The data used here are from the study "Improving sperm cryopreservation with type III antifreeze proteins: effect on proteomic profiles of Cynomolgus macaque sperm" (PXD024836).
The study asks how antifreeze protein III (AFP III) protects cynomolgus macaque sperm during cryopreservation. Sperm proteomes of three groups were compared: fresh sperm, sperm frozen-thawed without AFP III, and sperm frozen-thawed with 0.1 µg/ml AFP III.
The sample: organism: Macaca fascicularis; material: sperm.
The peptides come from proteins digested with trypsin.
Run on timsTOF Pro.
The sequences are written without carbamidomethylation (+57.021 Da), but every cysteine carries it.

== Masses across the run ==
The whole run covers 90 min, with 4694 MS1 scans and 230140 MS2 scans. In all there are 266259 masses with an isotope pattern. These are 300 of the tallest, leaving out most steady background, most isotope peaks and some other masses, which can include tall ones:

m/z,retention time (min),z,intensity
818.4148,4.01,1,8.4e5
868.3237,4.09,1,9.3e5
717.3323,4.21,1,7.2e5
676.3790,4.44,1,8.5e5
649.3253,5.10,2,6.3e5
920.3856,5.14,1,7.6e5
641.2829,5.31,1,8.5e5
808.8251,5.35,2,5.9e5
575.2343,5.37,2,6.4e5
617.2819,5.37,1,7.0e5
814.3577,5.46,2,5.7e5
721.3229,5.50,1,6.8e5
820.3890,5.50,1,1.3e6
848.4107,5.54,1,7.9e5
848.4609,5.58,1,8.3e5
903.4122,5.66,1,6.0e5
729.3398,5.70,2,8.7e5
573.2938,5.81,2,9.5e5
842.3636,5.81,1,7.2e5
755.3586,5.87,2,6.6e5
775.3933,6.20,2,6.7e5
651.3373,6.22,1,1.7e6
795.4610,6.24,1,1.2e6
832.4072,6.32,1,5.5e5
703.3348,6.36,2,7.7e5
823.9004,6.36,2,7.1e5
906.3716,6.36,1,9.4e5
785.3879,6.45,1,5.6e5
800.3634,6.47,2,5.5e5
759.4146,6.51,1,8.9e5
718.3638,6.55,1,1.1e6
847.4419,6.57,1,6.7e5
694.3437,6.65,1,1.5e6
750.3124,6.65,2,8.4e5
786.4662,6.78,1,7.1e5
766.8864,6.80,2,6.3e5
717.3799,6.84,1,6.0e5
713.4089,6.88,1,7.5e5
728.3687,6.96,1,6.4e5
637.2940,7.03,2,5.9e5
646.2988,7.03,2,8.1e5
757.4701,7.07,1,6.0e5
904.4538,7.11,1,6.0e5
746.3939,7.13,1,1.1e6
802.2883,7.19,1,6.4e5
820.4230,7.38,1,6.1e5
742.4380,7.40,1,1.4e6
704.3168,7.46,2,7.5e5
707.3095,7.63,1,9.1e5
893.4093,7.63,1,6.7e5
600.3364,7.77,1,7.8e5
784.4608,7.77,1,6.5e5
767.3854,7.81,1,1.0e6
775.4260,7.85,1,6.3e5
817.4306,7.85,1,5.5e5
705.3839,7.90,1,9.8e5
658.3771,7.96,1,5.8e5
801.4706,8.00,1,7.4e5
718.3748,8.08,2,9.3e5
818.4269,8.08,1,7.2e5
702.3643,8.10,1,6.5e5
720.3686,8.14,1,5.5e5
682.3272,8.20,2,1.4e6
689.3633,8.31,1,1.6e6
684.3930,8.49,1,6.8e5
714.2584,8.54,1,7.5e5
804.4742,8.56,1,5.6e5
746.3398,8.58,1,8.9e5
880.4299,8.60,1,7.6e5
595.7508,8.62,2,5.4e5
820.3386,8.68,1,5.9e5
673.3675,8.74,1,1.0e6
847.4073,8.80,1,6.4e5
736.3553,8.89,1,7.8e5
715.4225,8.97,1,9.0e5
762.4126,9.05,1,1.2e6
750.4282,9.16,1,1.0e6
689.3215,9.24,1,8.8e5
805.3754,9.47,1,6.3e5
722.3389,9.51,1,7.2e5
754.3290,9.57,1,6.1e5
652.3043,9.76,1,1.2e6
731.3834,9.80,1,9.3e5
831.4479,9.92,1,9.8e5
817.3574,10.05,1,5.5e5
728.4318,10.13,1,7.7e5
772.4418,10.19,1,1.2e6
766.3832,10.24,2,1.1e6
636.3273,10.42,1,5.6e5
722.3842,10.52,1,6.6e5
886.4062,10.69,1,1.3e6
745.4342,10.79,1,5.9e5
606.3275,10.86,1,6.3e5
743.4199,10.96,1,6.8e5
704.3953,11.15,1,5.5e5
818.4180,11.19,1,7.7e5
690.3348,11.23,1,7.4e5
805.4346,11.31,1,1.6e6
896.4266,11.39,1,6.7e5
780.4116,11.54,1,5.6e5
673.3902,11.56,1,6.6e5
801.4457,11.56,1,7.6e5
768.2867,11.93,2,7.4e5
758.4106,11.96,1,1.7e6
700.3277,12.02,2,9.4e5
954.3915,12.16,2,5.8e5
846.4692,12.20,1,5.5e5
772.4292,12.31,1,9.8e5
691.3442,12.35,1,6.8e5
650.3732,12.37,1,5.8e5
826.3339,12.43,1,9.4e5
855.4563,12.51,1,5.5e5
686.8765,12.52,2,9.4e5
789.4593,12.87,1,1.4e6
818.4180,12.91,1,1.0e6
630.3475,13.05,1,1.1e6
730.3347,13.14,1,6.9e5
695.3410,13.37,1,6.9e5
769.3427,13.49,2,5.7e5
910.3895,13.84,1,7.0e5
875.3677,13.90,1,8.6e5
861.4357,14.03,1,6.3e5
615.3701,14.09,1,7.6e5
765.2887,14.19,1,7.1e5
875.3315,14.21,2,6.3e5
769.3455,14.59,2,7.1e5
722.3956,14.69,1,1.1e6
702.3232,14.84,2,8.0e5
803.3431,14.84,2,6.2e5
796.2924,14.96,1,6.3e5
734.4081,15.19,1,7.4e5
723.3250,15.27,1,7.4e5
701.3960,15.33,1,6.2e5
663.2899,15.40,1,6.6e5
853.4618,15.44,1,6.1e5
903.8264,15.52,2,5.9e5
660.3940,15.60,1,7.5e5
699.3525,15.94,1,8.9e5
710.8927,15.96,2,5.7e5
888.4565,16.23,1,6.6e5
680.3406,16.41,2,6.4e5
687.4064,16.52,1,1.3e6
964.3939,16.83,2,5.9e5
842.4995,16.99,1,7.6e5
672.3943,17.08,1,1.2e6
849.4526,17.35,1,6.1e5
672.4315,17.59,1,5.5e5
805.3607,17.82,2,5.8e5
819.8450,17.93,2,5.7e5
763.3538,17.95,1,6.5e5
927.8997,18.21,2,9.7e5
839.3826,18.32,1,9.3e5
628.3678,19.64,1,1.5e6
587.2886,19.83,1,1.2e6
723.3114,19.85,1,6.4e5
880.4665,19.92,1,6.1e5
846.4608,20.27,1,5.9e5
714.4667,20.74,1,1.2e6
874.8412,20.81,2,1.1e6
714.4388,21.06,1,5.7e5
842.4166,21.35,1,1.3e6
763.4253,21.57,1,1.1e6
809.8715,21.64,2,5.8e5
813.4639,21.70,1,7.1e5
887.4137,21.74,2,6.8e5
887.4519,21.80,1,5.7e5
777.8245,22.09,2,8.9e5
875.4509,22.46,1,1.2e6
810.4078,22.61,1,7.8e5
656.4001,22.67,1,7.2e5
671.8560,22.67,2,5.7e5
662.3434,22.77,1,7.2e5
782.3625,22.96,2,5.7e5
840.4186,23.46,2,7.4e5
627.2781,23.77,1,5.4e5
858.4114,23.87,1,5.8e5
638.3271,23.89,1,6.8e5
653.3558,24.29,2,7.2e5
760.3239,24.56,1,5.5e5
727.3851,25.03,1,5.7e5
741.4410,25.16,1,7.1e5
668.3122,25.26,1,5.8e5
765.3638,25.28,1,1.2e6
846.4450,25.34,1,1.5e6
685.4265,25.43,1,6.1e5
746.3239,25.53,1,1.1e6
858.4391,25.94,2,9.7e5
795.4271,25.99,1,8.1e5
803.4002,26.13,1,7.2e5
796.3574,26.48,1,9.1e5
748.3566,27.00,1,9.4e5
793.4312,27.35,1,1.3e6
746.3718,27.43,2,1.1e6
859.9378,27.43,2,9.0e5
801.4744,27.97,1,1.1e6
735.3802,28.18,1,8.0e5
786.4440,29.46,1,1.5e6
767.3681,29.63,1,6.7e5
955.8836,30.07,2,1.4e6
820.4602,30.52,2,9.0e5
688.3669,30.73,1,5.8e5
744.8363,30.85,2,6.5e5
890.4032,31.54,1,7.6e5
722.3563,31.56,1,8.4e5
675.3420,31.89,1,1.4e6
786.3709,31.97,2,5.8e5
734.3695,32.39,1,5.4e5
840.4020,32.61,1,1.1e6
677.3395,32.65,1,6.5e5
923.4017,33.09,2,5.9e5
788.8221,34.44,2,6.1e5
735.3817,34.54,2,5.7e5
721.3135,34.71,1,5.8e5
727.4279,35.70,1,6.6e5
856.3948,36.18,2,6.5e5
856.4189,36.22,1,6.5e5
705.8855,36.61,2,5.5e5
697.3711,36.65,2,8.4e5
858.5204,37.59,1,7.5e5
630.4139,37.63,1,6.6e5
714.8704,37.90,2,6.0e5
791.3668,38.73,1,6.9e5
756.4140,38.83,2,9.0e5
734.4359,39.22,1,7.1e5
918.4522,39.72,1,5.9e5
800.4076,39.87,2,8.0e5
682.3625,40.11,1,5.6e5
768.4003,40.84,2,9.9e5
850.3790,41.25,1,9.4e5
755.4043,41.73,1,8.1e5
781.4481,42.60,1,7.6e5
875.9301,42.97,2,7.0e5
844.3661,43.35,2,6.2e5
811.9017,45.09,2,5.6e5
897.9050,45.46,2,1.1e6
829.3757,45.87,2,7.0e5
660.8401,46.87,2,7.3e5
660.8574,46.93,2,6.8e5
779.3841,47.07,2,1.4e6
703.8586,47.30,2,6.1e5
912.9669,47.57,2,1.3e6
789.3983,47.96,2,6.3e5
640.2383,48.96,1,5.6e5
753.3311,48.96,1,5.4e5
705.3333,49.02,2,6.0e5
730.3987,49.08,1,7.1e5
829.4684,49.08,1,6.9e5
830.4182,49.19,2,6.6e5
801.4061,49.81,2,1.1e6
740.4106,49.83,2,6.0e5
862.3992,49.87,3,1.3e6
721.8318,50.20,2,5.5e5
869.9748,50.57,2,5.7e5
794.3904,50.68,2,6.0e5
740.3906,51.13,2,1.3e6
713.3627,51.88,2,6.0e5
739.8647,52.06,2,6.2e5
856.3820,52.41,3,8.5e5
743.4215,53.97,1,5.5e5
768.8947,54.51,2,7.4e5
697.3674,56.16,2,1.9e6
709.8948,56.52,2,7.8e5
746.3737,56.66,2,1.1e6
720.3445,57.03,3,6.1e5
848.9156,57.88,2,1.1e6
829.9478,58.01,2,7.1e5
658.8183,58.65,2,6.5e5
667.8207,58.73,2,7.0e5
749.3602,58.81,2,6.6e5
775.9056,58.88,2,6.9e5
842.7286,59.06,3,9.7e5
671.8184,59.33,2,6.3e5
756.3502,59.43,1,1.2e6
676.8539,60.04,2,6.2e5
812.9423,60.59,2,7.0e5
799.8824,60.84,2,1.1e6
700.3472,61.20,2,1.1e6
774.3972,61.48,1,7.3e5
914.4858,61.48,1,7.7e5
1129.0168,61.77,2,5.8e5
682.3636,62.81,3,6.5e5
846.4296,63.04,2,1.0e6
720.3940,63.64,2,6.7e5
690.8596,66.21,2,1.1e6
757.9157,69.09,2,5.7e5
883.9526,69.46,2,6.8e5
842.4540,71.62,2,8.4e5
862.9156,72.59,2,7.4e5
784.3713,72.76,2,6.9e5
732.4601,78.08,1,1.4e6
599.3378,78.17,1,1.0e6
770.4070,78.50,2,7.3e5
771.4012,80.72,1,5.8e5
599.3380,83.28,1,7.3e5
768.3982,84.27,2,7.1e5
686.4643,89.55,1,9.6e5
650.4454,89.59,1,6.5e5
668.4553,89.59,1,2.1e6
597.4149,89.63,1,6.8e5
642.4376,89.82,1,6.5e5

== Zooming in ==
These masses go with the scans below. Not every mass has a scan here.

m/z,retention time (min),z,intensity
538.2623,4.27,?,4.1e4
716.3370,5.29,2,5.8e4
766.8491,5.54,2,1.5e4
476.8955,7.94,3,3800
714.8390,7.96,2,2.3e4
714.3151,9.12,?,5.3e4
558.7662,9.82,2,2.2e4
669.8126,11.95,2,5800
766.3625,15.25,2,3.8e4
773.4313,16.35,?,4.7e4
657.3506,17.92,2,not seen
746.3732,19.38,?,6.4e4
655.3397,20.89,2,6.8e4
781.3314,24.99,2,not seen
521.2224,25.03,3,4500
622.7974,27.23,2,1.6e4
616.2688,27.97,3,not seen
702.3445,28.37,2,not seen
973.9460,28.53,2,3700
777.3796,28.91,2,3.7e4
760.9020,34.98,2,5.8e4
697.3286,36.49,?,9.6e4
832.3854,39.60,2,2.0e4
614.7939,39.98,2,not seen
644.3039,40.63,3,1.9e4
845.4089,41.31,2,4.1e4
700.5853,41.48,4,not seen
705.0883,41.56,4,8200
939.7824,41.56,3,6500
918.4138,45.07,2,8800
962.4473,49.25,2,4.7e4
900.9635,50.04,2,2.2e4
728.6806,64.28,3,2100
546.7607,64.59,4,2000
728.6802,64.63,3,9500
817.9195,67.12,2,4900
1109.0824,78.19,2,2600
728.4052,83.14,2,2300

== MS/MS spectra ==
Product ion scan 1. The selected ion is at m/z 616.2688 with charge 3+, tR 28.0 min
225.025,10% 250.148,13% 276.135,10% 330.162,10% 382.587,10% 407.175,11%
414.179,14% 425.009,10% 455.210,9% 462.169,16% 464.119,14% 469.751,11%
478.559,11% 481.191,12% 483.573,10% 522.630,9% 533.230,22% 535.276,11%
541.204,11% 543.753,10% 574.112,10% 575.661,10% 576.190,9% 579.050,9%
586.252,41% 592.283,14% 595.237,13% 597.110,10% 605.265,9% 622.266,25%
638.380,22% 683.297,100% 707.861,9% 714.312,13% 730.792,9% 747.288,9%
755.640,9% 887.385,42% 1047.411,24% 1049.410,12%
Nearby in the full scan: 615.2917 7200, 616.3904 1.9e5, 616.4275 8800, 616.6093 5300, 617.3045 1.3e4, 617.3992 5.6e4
Proposed peptides:
#1 QEFQAPVCGFPCNHR: probable, 90%
Peak identities:
586.252 → y4
683.297 → y5
887.385 → y7
1047.411 → y8
622.266 → y10++
533.230 → b4
407.175 → y6-NH3++
414.179 → internal PVCG

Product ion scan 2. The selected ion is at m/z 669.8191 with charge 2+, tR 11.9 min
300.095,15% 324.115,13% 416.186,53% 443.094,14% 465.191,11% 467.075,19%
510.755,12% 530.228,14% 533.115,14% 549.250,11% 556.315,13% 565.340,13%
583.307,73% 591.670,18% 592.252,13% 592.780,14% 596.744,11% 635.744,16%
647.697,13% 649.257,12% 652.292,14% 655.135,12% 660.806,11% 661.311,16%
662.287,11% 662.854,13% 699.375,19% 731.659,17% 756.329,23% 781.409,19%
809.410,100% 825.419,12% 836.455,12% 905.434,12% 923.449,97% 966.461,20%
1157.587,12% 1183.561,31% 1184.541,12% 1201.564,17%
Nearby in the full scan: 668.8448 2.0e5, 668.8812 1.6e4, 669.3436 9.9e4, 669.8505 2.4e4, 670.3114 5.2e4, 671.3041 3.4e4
Proposed peptides:
#1 TDRPLPENPYH: secure, 99%
Peak identities:
416.186 → y3
530.228 → y4
756.329 → y6
966.461 → y8
583.307 → b5
809.410 → b7
923.449 → b8
510.755 → b9++
1183.561 → b10
905.434 → b8-H2O
781.409 → a7
660.806 → parent-H2O++
661.311 → parent-NH3++

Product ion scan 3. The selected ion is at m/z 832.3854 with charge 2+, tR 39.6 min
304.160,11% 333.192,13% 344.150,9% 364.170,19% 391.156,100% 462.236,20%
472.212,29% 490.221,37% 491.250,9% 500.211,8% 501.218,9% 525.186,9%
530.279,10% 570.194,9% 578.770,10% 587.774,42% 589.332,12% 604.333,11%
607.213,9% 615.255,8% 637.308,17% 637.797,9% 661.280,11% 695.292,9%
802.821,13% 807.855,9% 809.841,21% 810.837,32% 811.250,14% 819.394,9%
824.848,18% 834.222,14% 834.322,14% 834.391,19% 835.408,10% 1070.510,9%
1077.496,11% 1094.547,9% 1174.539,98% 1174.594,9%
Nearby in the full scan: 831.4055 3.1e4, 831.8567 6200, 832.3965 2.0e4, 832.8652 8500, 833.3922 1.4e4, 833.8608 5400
Proposed peptides:
#1 DAGFVPNDMQVGQTGK: probable, 90%
Peak identities:
589.332 → y6
1077.496 → y10
587.774 → y11++
637.308 → y12++
391.156 → b4
490.221 → b5
1174.539 → b11
578.770 → y11-H2O++
472.212 → b5-H2O

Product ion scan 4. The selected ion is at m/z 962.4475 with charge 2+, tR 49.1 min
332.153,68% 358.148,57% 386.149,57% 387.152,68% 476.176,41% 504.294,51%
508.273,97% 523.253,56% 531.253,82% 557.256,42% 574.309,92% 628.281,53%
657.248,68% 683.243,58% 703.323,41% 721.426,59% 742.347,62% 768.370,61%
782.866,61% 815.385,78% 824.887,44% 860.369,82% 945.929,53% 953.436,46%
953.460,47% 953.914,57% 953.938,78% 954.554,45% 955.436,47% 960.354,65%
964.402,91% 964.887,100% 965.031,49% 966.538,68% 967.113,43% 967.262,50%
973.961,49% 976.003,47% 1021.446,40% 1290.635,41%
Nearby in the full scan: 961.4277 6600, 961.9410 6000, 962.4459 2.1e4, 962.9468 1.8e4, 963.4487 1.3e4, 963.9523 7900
Proposed peptides:
#1 GPSDSIANNYSLMAQDLK: uncertain, 60%
Peak identities:
574.309 → y5
557.256 → b6
742.347 → b8
953.460 → parent-H2O++
953.938 → parent-NH3++

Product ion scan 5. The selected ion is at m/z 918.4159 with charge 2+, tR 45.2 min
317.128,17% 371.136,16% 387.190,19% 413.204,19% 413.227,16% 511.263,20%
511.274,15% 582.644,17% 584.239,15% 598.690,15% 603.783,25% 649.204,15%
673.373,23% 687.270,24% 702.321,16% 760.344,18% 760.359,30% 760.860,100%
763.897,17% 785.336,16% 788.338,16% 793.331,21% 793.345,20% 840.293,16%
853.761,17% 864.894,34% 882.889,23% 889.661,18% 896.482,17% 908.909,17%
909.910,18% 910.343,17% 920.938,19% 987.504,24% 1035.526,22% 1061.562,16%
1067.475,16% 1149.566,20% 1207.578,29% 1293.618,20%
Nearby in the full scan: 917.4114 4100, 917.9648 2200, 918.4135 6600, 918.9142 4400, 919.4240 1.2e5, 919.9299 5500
Proposed peptides:
#1 ANMPESGPSYEFHLTR: favoured, 70%
Peak identities:
673.373 → y5
1149.566 → y9
1293.618 → y11
760.359 → y13++
882.889 → y15++
317.128 → b3
687.270 → b7
909.910 → parent-NH3++

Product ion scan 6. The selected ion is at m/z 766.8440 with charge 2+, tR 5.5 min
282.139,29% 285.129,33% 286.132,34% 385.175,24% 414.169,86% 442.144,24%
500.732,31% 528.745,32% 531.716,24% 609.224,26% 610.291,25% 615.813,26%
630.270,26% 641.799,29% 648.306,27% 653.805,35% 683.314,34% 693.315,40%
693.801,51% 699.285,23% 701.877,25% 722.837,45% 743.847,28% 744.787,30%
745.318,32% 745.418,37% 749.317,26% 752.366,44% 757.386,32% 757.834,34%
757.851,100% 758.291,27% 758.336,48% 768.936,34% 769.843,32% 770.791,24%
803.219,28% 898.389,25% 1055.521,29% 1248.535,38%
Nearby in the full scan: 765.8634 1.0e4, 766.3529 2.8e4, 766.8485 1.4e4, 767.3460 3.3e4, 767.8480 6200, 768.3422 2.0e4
Proposed peptides: no peptide assigned

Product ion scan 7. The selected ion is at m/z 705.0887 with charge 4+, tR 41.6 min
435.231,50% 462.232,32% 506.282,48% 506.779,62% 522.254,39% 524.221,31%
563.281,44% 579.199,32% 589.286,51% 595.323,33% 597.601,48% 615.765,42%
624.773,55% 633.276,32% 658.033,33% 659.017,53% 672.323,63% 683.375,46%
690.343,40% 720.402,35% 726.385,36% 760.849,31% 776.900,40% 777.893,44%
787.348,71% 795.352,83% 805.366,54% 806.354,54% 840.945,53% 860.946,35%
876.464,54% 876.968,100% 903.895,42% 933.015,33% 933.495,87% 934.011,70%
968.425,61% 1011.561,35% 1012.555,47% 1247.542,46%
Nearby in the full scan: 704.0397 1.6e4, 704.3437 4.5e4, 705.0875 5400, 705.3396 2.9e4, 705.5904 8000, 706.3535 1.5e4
Proposed peptides:
#1 YKPSHLATLPESLDPAEYDTSPETR: probable, 90%
Peak identities:
589.286 → y5
690.343 → y6
805.366 → y7
968.425 → y8
633.276 → y11++
903.895 → y16++
726.385 → b6
1011.561 → b9
506.282 → b9++
776.900 → b14++
860.946 → b16++
672.323 → y6-H2O
787.348 → y7-H2O
1247.542 → y11-H2O
624.773 → y11-NH3++
435.231 → internal PSHL

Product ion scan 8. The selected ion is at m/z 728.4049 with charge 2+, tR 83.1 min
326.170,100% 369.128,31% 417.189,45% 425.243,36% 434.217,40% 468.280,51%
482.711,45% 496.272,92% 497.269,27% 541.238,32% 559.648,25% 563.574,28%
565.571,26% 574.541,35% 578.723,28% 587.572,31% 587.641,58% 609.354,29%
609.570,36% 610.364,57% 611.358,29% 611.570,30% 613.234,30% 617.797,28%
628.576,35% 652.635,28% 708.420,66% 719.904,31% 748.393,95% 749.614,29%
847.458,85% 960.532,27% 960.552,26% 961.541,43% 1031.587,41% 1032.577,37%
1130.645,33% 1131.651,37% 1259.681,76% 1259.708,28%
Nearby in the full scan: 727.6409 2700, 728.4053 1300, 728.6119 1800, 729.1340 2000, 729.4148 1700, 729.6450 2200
Proposed peptides:
#1 PVEVALVTWQSVK: secure, 99%
Peak identities:
748.393 → y6
847.458 → y7
960.552 → y8
1031.587 → y9
1130.645 → y10
1259.708 → y11
326.170 → b3
425.243 → b4
496.272 → b5
609.354 → b6
708.420 → b7
468.280 → a5
719.904 → parent-NH3++
1131.651 → y10 isotope

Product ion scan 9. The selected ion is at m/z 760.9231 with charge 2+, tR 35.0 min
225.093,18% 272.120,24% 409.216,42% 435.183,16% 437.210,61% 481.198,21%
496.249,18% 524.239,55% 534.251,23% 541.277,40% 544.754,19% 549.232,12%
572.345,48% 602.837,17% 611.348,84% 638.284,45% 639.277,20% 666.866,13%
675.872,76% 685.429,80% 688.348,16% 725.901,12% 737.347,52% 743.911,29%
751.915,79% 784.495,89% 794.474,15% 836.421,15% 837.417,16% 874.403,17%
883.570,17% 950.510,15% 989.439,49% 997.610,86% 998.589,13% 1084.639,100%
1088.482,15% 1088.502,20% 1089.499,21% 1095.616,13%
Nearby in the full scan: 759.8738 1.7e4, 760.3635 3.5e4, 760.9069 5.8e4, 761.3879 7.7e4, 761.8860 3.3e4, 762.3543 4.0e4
Proposed peptides:
#1 AVEHSNVVINLIGR: secure, 99%
Peak identities:
572.345 → y5
685.429 → y6
784.495 → y7
883.570 → y8
997.610 → y9
1084.639 → y10
611.348 → y11++
675.872 → y12++
437.210 → b4
524.239 → b5
638.284 → b6
737.347 → b7
836.421 → b8
602.837 → y11-NH3++
666.866 → y12-H2O++
409.216 → a4
496.249 → a5
751.915 → parent-H2O++
837.417 → b8 isotope

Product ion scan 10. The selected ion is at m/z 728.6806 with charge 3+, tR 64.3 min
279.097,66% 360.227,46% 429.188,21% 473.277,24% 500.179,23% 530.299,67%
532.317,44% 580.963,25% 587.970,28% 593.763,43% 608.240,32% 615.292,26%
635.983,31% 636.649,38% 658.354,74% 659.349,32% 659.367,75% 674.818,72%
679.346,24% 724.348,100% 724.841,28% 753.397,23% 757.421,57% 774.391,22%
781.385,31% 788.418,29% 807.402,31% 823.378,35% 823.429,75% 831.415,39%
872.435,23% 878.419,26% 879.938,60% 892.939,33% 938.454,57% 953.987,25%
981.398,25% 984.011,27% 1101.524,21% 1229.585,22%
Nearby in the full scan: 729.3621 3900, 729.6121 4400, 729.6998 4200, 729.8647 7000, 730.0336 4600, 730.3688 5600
Proposed peptides:
#1 YDFPTLVSTWEHDLPAHR: probable, 90%
Peak identities:
674.818 → y11++
724.348 → y12++
831.415 → y14++
879.938 → y15++
635.983 → y16+++
279.097 → b2
Likely also present: VSDSISAQYPVVDHEFDAVVVGAGGAGLR, 4+, precursor 729.61. Ions: y5 473.277, y6 530.299, y8 658.354, y9 757.421

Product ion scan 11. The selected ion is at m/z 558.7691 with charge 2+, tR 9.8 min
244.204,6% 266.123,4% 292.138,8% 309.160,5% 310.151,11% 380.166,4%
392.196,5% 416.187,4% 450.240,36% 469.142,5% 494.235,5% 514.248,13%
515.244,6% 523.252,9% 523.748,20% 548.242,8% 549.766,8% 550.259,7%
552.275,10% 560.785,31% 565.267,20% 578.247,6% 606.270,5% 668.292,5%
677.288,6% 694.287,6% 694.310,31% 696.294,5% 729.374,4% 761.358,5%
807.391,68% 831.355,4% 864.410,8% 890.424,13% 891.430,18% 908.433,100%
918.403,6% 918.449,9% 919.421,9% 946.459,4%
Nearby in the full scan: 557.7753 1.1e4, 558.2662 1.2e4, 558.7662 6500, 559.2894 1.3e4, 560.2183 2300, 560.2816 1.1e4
Proposed peptides:
#1 AHTLEDFQR: secure, 99%
Peak identities:
450.240 → y3
565.267 → y4
694.310 → y5
807.391 → y6
908.433 → y7
523.252 → y8++
310.151 → b3
552.275 → b5
548.242 → y4-NH3
677.288 → y5-NH3
890.424 → y7-H2O
514.248 → y8-H2O++
292.138 → b3-H2O
549.766 → parent-H2O++
550.259 → parent-NH3++

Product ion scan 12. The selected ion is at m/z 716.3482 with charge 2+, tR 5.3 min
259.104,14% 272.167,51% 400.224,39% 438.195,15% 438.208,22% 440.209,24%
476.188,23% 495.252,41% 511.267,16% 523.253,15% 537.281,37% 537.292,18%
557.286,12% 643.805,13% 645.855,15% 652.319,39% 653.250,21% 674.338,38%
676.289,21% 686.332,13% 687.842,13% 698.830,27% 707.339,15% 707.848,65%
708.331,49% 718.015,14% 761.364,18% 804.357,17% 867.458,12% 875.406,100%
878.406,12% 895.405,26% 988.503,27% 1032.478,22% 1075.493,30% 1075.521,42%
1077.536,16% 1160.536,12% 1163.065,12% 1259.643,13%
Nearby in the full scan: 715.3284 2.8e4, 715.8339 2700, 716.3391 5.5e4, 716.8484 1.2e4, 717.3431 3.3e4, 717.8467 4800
Proposed peptides:
#1 GAEVSLNSHHQPR: secure, 99%
Peak identities:
272.167 → y2
400.224 → y3
537.281 → y4
674.338 → y5
761.364 → y6
875.406 → y7
438.208 → y7++
988.503 → y8
1075.521 → y9
652.319 → y11++
687.842 → y12++
557.286 → b6
895.405 → b9
1032.478 → b10
1160.536 → b11
643.805 → y11-NH3++
707.339 → parent-H2O++

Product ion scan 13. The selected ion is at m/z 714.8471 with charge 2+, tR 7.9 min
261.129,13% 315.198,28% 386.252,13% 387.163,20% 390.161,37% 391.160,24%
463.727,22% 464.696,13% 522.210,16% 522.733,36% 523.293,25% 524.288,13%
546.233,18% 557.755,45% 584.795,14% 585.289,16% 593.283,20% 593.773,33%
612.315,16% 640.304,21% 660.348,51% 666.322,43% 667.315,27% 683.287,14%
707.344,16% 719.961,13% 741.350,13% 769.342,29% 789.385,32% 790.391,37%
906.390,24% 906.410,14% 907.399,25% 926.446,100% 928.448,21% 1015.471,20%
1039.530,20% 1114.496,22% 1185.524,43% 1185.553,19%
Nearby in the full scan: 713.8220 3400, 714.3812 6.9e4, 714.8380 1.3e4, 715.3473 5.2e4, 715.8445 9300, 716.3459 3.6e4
Proposed peptides:
#1 PYELHEHHAAPK: secure, 99%
Peak identities:
315.198 → y3
523.293 → y5
660.348 → y6
789.385 → y7
926.446 → y8
463.727 → y8++
1039.530 → y9
584.795 → y10++
666.322 → y11++
390.161 → b3
640.304 → b5
769.342 → b6
906.410 → b7
1114.496 → b9
557.755 → b9++
1185.553 → b10
593.283 → b10++
741.350 → a6

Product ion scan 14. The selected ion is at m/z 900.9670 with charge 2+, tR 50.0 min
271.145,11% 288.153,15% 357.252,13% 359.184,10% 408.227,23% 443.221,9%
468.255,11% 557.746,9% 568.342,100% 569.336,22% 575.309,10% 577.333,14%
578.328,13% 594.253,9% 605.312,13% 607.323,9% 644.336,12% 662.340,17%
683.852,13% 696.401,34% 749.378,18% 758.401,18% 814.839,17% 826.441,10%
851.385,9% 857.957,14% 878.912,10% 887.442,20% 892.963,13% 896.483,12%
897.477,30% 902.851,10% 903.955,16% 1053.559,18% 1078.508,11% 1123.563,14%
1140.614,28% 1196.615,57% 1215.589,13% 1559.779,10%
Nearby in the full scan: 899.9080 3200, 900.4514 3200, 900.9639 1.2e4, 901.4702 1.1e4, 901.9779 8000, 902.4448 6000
Proposed peptides:
#1 SSLFGLGSGVAEQPQVPK: probable, 90%
Peak identities:
568.342 → y5
696.401 → y6
896.483 → y8
1196.615 → y12
288.153 → b3
662.340 → b7
749.378 → b8
644.336 → b7-H2O
887.442 → b10-H2O
1215.589 → b13-H2O

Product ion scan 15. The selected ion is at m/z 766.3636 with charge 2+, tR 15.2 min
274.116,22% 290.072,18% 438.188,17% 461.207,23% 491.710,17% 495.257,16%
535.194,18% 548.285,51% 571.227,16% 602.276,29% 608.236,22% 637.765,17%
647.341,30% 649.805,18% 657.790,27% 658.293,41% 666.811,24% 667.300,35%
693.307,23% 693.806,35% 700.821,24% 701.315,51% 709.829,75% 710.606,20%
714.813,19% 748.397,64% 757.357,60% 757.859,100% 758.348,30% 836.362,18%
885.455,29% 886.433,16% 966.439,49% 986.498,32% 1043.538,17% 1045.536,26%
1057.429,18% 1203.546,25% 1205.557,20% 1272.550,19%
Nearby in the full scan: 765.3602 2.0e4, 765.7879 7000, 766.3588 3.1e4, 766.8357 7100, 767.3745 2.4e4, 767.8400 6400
Proposed peptides:
#1 ISQCGTHTVCQLK: secure, 99%
Peak identities:
548.285 → y4
647.341 → y5
748.397 → y6
885.455 → y7
986.498 → y8
1043.538 → y9
1203.546 → y10
602.276 → y10++
709.829 → y12++
1272.550 → b11
693.307 → b12++
657.790 → y11-NH3++
700.821 → y12-H2O++
701.315 → y12-NH3++
966.439 → b9-H2O
757.357 → parent-H2O++
757.859 → parent-NH3++
658.293 → y11-NH3++ isotope
693.806 → b12++ isotope

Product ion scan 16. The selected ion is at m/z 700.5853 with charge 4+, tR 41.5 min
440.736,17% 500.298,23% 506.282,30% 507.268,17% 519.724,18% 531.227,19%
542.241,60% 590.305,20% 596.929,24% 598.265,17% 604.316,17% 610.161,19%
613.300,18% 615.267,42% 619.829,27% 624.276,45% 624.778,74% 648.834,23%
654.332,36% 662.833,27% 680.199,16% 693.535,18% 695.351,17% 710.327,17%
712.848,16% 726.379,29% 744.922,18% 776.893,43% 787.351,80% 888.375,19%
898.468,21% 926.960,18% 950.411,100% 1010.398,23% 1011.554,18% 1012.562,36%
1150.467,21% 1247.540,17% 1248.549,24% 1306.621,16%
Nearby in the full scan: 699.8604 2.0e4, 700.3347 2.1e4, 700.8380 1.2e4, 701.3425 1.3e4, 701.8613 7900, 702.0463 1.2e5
Proposed peptides:
#1 YKPSHLATLPESLDPAEYDT(-18.01)SPETR: outside chance, 10%
#2 YKPSHLATLPESLDPAEYDTSPET(-18.01)R: outside chance, 10%
#3 YKPSHLATLPESLDPAEYDTS(-18.01)PETR: outside chance, 5%
#4 YKPSHLATLPESLDPAEYD(-18.01)TSPETR: outside chance, 5%
Too few site-determining ions to place the modification firmly.
Peak identities for the leading candidate:
787.351 → y7
950.411 → y8
1247.540 → y11
624.276 → y11++
613.300 → b5
726.379 → b6
898.468 → b8
1011.554 → b9
506.282 → b9++
662.833 → b12++
776.893 → b14++
531.227 → y9-H2O++
615.267 → y11-H2O++
440.736 → b8-H2O++
654.332 → b12-NH3++
542.241 → internal PESLD
1248.549 → y11 isotope

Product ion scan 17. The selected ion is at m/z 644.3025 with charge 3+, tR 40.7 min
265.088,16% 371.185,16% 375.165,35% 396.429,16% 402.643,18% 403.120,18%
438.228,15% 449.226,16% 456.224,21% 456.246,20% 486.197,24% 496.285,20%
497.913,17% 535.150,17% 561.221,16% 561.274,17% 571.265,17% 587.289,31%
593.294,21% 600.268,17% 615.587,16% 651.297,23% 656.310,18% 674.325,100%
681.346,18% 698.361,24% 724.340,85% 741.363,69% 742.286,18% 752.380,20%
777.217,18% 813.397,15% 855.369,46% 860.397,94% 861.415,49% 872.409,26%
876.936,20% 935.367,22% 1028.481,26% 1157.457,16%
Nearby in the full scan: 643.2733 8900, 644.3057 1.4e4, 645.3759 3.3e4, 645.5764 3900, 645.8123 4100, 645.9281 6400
Proposed peptides:
#1 MPINNK(+43.01)MAQWGNKPVC: outside chance, 35%
Peak identities:
375.165 → y3
674.325 → y6
860.397 → y7
456.224 → b4
741.363 → b6
371.185 → b6++
872.409 → b7
876.936 → b15++
600.268 → y5-NH3
724.340 → b6-NH3
855.369 → b7-NH3

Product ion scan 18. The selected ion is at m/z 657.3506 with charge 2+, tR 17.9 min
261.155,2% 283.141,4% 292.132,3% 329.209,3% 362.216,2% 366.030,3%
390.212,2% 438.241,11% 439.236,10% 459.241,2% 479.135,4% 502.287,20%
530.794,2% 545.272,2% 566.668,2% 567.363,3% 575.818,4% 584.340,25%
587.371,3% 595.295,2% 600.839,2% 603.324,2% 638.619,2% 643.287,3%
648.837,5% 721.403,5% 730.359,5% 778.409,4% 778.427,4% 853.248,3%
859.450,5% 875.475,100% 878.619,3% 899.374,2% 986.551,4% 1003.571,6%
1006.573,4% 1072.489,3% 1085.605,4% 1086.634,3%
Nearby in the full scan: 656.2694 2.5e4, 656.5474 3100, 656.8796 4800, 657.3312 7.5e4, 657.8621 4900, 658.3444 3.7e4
Proposed peptides:
#1 YFKPGHPQALR: secure, 99%
Peak identities:
584.340 → y5
721.403 → y6
778.427 → y7
875.475 → y8
438.241 → y8++
1003.571 → y9
502.287 → y9++
575.818 → y10++
730.359 → b6
986.551 → y9-NH3
283.141 → a2
648.837 → parent-NH3++

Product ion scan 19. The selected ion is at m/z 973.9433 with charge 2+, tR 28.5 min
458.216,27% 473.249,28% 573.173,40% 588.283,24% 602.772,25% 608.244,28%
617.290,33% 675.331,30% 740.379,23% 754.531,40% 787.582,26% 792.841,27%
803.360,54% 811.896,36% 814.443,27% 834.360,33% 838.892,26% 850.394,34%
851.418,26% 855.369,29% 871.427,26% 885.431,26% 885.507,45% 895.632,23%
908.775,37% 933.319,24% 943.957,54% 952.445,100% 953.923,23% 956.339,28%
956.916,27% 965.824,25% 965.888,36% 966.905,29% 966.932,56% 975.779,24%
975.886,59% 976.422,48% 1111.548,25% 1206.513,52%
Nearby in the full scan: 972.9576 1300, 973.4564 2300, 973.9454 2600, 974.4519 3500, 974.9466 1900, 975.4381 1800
Proposed peptides:
#1 MPINNKM(+15.99)AQWGNK(+43.01)PVC: uncertain, 40%
Peak identities:
803.360 → y13++

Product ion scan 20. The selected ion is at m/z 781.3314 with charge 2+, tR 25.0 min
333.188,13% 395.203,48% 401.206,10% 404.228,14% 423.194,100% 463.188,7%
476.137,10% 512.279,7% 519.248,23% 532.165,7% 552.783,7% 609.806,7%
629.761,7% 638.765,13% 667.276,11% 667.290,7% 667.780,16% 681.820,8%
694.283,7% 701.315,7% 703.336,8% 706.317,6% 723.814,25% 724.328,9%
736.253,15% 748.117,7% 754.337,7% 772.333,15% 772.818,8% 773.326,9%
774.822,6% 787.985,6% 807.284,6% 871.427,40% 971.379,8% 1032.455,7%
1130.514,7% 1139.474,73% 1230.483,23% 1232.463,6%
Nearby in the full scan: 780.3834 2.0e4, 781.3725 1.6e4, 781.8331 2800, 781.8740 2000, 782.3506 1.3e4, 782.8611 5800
Proposed peptides:
#1 DLGHPAYCEDAWK: secure, 99%
Peak identities:
333.188 → y2
404.228 → y3
519.248 → y4
971.379 → y7
1139.474 → y9
638.765 → y10++
667.290 → y11++
723.814 → y12++
423.194 → b4
754.337 → b7
629.761 → y10-H2O++
772.333 → parent-H2O++
772.818 → parent-NH3++
476.137 → internal CEDA
736.253 → internal PAYCED
773.326 → parent-NH3++ isotope

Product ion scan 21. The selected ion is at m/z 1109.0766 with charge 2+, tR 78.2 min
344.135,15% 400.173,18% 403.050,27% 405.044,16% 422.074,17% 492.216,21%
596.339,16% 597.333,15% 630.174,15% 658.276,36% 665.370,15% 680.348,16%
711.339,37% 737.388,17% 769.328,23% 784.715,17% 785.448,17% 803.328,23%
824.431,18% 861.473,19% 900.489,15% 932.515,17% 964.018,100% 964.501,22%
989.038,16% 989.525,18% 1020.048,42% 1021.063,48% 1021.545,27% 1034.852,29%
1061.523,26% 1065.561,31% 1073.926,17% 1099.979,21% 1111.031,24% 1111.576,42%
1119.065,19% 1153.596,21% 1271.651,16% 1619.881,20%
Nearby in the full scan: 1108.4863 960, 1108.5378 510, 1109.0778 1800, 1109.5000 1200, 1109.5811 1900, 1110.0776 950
Proposed peptides: no reliable match

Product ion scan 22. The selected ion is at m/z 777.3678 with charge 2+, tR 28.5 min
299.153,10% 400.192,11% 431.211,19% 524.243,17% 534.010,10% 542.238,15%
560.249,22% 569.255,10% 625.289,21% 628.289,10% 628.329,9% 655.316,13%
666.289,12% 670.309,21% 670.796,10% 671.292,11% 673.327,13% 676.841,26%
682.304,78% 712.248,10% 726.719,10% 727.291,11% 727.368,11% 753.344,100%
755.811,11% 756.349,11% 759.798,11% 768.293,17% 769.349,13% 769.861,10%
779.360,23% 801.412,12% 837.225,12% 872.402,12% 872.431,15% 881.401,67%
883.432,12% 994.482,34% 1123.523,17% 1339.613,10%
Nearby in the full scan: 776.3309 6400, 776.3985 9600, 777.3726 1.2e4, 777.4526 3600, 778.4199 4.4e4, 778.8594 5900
Proposed peptides:
#1 LTSEELQAGTDFSR: secure, 99%
Peak identities:
524.243 → y4
625.289 → y5
682.304 → y6
753.344 → y7
881.401 → y8
994.482 → y9
1123.523 → y10
1339.613 → y12
670.309 → y12++
431.211 → b4
560.249 → b5
673.327 → b6
801.412 → b7
872.431 → b8
542.238 → b5-H2O
655.316 → b6-H2O

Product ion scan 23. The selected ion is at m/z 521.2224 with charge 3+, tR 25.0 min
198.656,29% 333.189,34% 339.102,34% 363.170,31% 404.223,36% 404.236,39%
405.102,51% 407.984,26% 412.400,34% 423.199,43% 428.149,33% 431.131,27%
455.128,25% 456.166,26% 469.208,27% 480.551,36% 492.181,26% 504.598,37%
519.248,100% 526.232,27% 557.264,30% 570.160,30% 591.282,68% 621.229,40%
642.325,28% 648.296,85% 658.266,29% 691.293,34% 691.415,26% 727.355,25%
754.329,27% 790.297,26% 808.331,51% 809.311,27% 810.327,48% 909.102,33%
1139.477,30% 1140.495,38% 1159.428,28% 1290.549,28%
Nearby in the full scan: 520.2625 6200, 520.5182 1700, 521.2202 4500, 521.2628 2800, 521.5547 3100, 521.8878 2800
Same neutral mass as scan 20, in a different charge state and at about the same time. Recurring here: that scan's b4, y2, y3, y4 and y9.
Proposed peptides:
#1 DLGHPAYCEDAWK: secure, 99%
Peak identities:
333.189 → y2
404.236 → y3
519.248 → y4
648.296 → y5
808.331 → y6
1139.477 → y9
423.199 → b4
591.282 → b6
621.229 → internal PAYCE

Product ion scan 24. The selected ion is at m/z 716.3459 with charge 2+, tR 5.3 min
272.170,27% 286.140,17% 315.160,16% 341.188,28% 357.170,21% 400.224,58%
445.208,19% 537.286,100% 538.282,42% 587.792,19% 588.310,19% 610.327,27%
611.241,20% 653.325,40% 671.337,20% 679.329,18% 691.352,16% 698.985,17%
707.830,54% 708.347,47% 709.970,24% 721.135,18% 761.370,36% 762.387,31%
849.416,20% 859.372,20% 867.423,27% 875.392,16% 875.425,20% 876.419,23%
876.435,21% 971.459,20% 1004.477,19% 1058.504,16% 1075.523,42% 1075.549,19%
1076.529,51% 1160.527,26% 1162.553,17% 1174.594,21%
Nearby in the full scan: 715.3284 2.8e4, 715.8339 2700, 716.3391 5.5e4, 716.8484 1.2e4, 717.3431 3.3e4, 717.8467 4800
Same precursor as scan 12 and at about the same time. Shared peaks include that scan's b11, y2, y3, y4, y6 and y7.
Proposed peptides:
#1 GAEVSLNSHHQPR: secure, 99%
Peak identities:
272.170 → y2
400.224 → y3
537.286 → y4
761.370 → y6
875.425 → y7
1075.549 → y9
538.282 → y9++
1174.594 → y10
587.792 → y10++
357.170 → b4
671.337 → b7
1160.527 → b11
971.459 → y8-NH3
1058.504 → y9-NH3
679.329 → y12-NH3++
653.325 → b7-H2O
707.830 → parent-NH3++
876.435 → y7 isotope

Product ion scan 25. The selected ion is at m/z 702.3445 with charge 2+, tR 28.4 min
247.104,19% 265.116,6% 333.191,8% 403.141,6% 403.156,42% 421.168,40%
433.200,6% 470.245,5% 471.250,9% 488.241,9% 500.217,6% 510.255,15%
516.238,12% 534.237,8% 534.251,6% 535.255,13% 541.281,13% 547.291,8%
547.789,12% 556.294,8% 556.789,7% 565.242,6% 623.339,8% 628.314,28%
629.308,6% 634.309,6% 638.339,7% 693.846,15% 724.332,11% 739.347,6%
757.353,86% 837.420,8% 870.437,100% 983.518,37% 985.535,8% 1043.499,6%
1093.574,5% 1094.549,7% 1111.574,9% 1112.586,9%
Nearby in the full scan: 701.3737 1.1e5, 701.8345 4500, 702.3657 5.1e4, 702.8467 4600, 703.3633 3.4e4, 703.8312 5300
Proposed peptides:
#1 EYQIIESAHWK: secure, 99%
Peak identities:
333.191 → y2
470.245 → y3
541.281 → y4
628.314 → y5
757.353 → y6
870.437 → y7
983.518 → y8
1111.574 → y9
556.294 → y9++
421.168 → b3
534.251 → b4
739.347 → y6-H2O
1093.574 → y9-H2O
1094.549 → y9-NH3
547.291 → y9-H2O++
629.308 → y10-NH3++
403.156 → b3-H2O
516.238 → b4-H2O
265.116 → a2
1112.586 → y9 isotope

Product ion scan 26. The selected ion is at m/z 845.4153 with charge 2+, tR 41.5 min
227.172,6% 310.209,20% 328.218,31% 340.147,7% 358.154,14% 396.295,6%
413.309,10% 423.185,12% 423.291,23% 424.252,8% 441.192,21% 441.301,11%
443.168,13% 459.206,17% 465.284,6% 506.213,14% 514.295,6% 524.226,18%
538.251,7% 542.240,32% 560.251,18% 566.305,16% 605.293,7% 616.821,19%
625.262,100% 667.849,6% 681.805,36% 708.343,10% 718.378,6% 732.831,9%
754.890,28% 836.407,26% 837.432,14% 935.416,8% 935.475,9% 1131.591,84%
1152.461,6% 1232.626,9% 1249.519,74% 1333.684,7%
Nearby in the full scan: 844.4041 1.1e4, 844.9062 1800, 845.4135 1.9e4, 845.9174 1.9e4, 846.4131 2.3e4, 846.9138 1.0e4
Proposed peptides:
#1 LLTLPGCSSSCPLER: probable, 90%
Peak identities:
514.295 → y4
935.416 → y8
1152.461 → y10
1249.519 → y11
625.262 → y11++
681.805 → y12++
227.172 → b2
328.218 → b3
441.301 → b4
459.206 → y8-H2O++
310.209 → b3-H2O
423.291 → b4-H2O
413.309 → a4
836.407 → parent-H2O++

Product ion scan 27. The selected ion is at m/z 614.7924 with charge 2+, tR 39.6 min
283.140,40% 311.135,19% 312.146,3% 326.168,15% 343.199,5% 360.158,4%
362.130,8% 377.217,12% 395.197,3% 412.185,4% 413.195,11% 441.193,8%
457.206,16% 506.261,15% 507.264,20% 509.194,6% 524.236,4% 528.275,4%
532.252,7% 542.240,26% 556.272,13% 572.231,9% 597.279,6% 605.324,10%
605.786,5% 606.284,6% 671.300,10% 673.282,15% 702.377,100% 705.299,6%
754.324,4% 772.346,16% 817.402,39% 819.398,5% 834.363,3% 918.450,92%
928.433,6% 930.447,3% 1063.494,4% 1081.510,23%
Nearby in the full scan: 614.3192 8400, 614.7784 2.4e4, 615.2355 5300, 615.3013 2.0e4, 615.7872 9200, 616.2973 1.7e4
Proposed peptides:
#1 FYTDPVEMVK: secure, 99%
Peak identities:
377.217 → y3
506.261 → y4
605.324 → y5
702.377 → y6
817.402 → y7
918.450 → y8
1081.510 → y9
311.135 → b2
412.185 → b3
1063.494 → y9-H2O
532.252 → y9-H2O++
509.194 → b4-H2O
834.363 → b7-H2O
283.140 → a2
605.786 → parent-H2O++
606.284 → parent-NH3++
326.168 → internal PVE
413.195 → internal TDPV
441.193 → internal DPVE
457.206 → internal PVEM
556.272 → internal PVEMV

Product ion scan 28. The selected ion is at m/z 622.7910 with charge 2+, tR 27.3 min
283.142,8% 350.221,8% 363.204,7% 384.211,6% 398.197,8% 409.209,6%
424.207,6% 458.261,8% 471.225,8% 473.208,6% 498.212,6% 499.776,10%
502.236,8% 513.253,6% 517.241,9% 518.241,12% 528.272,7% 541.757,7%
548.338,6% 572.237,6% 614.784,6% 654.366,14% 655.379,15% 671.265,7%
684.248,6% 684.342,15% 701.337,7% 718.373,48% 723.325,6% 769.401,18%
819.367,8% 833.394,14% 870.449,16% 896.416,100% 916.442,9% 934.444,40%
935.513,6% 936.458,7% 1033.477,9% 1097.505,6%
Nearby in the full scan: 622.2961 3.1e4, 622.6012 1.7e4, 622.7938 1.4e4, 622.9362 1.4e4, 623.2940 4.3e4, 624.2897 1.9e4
Against scan 27, this peptide measures about 16.00 Da heavier. Moved by the same mass: scan 27's y6 to 718.373, y7 to 833.394, y8 to 934.444, y9 to 1097.505.
Proposed peptides:
#1 FYTDPVEM(+15.99)VK: secure, 99%
Peak identities:
718.373 → y6
833.394 → y7
934.444 → y8
1097.505 → y9
723.325 → b6
769.401 → y7-CH4SO
870.449 → y8-CH4SO
916.442 → y8-H2O
283.142 → a2

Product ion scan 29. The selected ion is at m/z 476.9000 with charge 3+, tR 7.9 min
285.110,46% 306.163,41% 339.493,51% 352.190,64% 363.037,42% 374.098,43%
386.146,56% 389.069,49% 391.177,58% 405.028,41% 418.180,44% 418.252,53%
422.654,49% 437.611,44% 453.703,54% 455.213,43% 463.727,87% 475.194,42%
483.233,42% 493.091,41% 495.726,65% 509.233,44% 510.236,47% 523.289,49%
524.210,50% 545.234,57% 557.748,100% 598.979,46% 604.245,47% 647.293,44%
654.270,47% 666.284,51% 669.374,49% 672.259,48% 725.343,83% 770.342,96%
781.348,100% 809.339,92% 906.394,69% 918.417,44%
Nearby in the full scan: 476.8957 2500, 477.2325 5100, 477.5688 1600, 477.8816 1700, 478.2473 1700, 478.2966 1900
The same neutral mass and time as scan 13, whose b7, b9++, y5 and y8++ are here too. So it is probably the same peptide, although on its own this scan gives no match.
Proposed peptides: no peptide assigned

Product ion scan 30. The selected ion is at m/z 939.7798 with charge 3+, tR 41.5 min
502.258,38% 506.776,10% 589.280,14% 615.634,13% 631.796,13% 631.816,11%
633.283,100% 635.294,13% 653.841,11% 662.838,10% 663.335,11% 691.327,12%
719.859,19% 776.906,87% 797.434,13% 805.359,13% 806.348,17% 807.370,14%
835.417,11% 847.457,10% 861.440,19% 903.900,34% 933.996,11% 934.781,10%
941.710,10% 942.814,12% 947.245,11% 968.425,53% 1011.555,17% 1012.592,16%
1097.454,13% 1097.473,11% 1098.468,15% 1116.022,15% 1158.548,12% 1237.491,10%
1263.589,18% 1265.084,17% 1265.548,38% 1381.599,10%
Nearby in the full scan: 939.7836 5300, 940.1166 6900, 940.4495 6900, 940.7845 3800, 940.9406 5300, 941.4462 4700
Same neutral mass as scan 7, at another charge and at about the same time. The peaks in common include that scan's b9, b14++, y5, y7, y8, y11++ and y16++.
Proposed peptides:
#1 YKPSHLATLPESLDPAEYDTSPETR: probable, 90%
Peak identities:
502.258 → y4
589.280 → y5
805.359 → y7
968.425 → y8
1097.473 → y9
1265.548 → y11
633.283 → y11++
903.900 → y16++
1263.589 → y23++
797.434 → b7
1011.555 → b9
662.838 → b12++
776.906 → b14++
1158.548 → b21++
653.841 → b12-H2O++
663.335 → b12++ isotope
1098.468 → y9 isotope

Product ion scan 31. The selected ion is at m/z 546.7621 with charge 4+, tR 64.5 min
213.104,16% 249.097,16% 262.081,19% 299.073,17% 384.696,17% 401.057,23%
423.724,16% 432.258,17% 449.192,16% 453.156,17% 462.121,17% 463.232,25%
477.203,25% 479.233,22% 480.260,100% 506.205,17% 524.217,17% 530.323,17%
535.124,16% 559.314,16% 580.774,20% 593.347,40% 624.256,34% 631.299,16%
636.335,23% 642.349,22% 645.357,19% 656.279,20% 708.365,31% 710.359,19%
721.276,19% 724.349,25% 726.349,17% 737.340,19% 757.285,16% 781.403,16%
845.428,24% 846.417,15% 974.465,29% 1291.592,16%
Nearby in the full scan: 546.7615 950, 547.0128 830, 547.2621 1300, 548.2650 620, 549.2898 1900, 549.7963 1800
Proposed peptides:
#1 YDFPTLVSTWEHDLPAHR: secure, 99%
Peak identities:
480.260 → y4
593.347 → y5
708.365 → y6
845.428 → y7
974.465 → y8
580.774 → y9++
631.299 → y10++
724.349 → y12++
624.256 → b5
737.340 → b6
463.232 → y4-NH3

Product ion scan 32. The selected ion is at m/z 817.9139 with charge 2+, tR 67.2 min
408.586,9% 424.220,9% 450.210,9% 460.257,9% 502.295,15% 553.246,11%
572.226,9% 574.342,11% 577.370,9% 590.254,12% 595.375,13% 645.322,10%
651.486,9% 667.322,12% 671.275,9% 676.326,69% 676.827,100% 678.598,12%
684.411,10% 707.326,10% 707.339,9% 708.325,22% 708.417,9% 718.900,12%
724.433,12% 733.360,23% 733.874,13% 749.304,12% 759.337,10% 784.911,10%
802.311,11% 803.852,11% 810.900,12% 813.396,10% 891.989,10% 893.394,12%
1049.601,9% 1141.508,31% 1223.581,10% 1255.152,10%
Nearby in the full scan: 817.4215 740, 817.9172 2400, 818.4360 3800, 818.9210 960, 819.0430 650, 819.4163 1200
Proposed peptides:
#1 GLLPLTFADPADYNK: probable, 90%
Peak identities:
424.220 → y3
707.339 → y6
893.394 → y8
1141.508 → y10
676.326 → y12++
595.375 → b6
667.322 → y12-H2O++
577.370 → b6-H2O
724.433 → b7-H2O
645.322 → internal PLTFAD
676.827 → y12++ isotope

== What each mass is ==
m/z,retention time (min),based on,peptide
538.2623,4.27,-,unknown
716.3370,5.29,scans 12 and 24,GAEVSLNSHHQPR
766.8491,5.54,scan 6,unknown
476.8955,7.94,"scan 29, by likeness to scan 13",PYELHEHHAAPK
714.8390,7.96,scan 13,PYELHEHHAAPK
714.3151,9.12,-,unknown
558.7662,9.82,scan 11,AHTLEDFQR
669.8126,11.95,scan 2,TDRPLPENPYH
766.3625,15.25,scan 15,ISQCGTHTVCQLK
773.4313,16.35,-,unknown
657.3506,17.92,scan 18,YFKPGHPQALR
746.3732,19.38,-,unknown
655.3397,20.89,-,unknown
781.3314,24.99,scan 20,DLGHPAYCEDAWK
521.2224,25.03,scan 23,DLGHPAYCEDAWK
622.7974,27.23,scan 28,FYTDPVEM(+15.99)VK
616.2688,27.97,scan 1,QEFQAPVCGFPCNHR
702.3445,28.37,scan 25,EYQIIESAHWK
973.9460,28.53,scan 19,MPINNKM(+15.99)AQWGNK(+43.01)PVC (only a guess)
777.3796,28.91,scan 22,LTSEELQAGTDFSR
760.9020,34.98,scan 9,AVEHSNVVINLIGR
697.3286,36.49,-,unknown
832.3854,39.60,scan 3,DAGFVPNDMQVGQTGK
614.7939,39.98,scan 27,FYTDPVEMVK
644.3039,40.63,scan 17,MPINNK(+43.01)MAQWGNKPVC (only a guess)
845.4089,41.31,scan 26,LLTLPGCSSSCPLER
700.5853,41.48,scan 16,YKPSHLATLPESLDPAEYDT(-18.01)SPETR (only a guess)
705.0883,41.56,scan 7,YKPSHLATLPESLDPAEYDTSPETR
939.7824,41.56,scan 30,YKPSHLATLPESLDPAEYDTSPETR
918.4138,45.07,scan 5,ANMPESGPSYEFHLTR (uncertain)
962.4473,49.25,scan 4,GPSDSIANNYSLMAQDLK (uncertain)
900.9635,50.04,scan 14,SSLFGLGSGVAEQPQVPK
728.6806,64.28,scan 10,YDFPTLVSTWEHDLPAHR
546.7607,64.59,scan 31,YDFPTLVSTWEHDLPAHR
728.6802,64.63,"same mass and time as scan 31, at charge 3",YDFPTLVSTWEHDLPAHR
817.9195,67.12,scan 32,GLLPLTFADPADYNK
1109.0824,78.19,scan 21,unknown
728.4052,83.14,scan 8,PVEVALVTWQSVK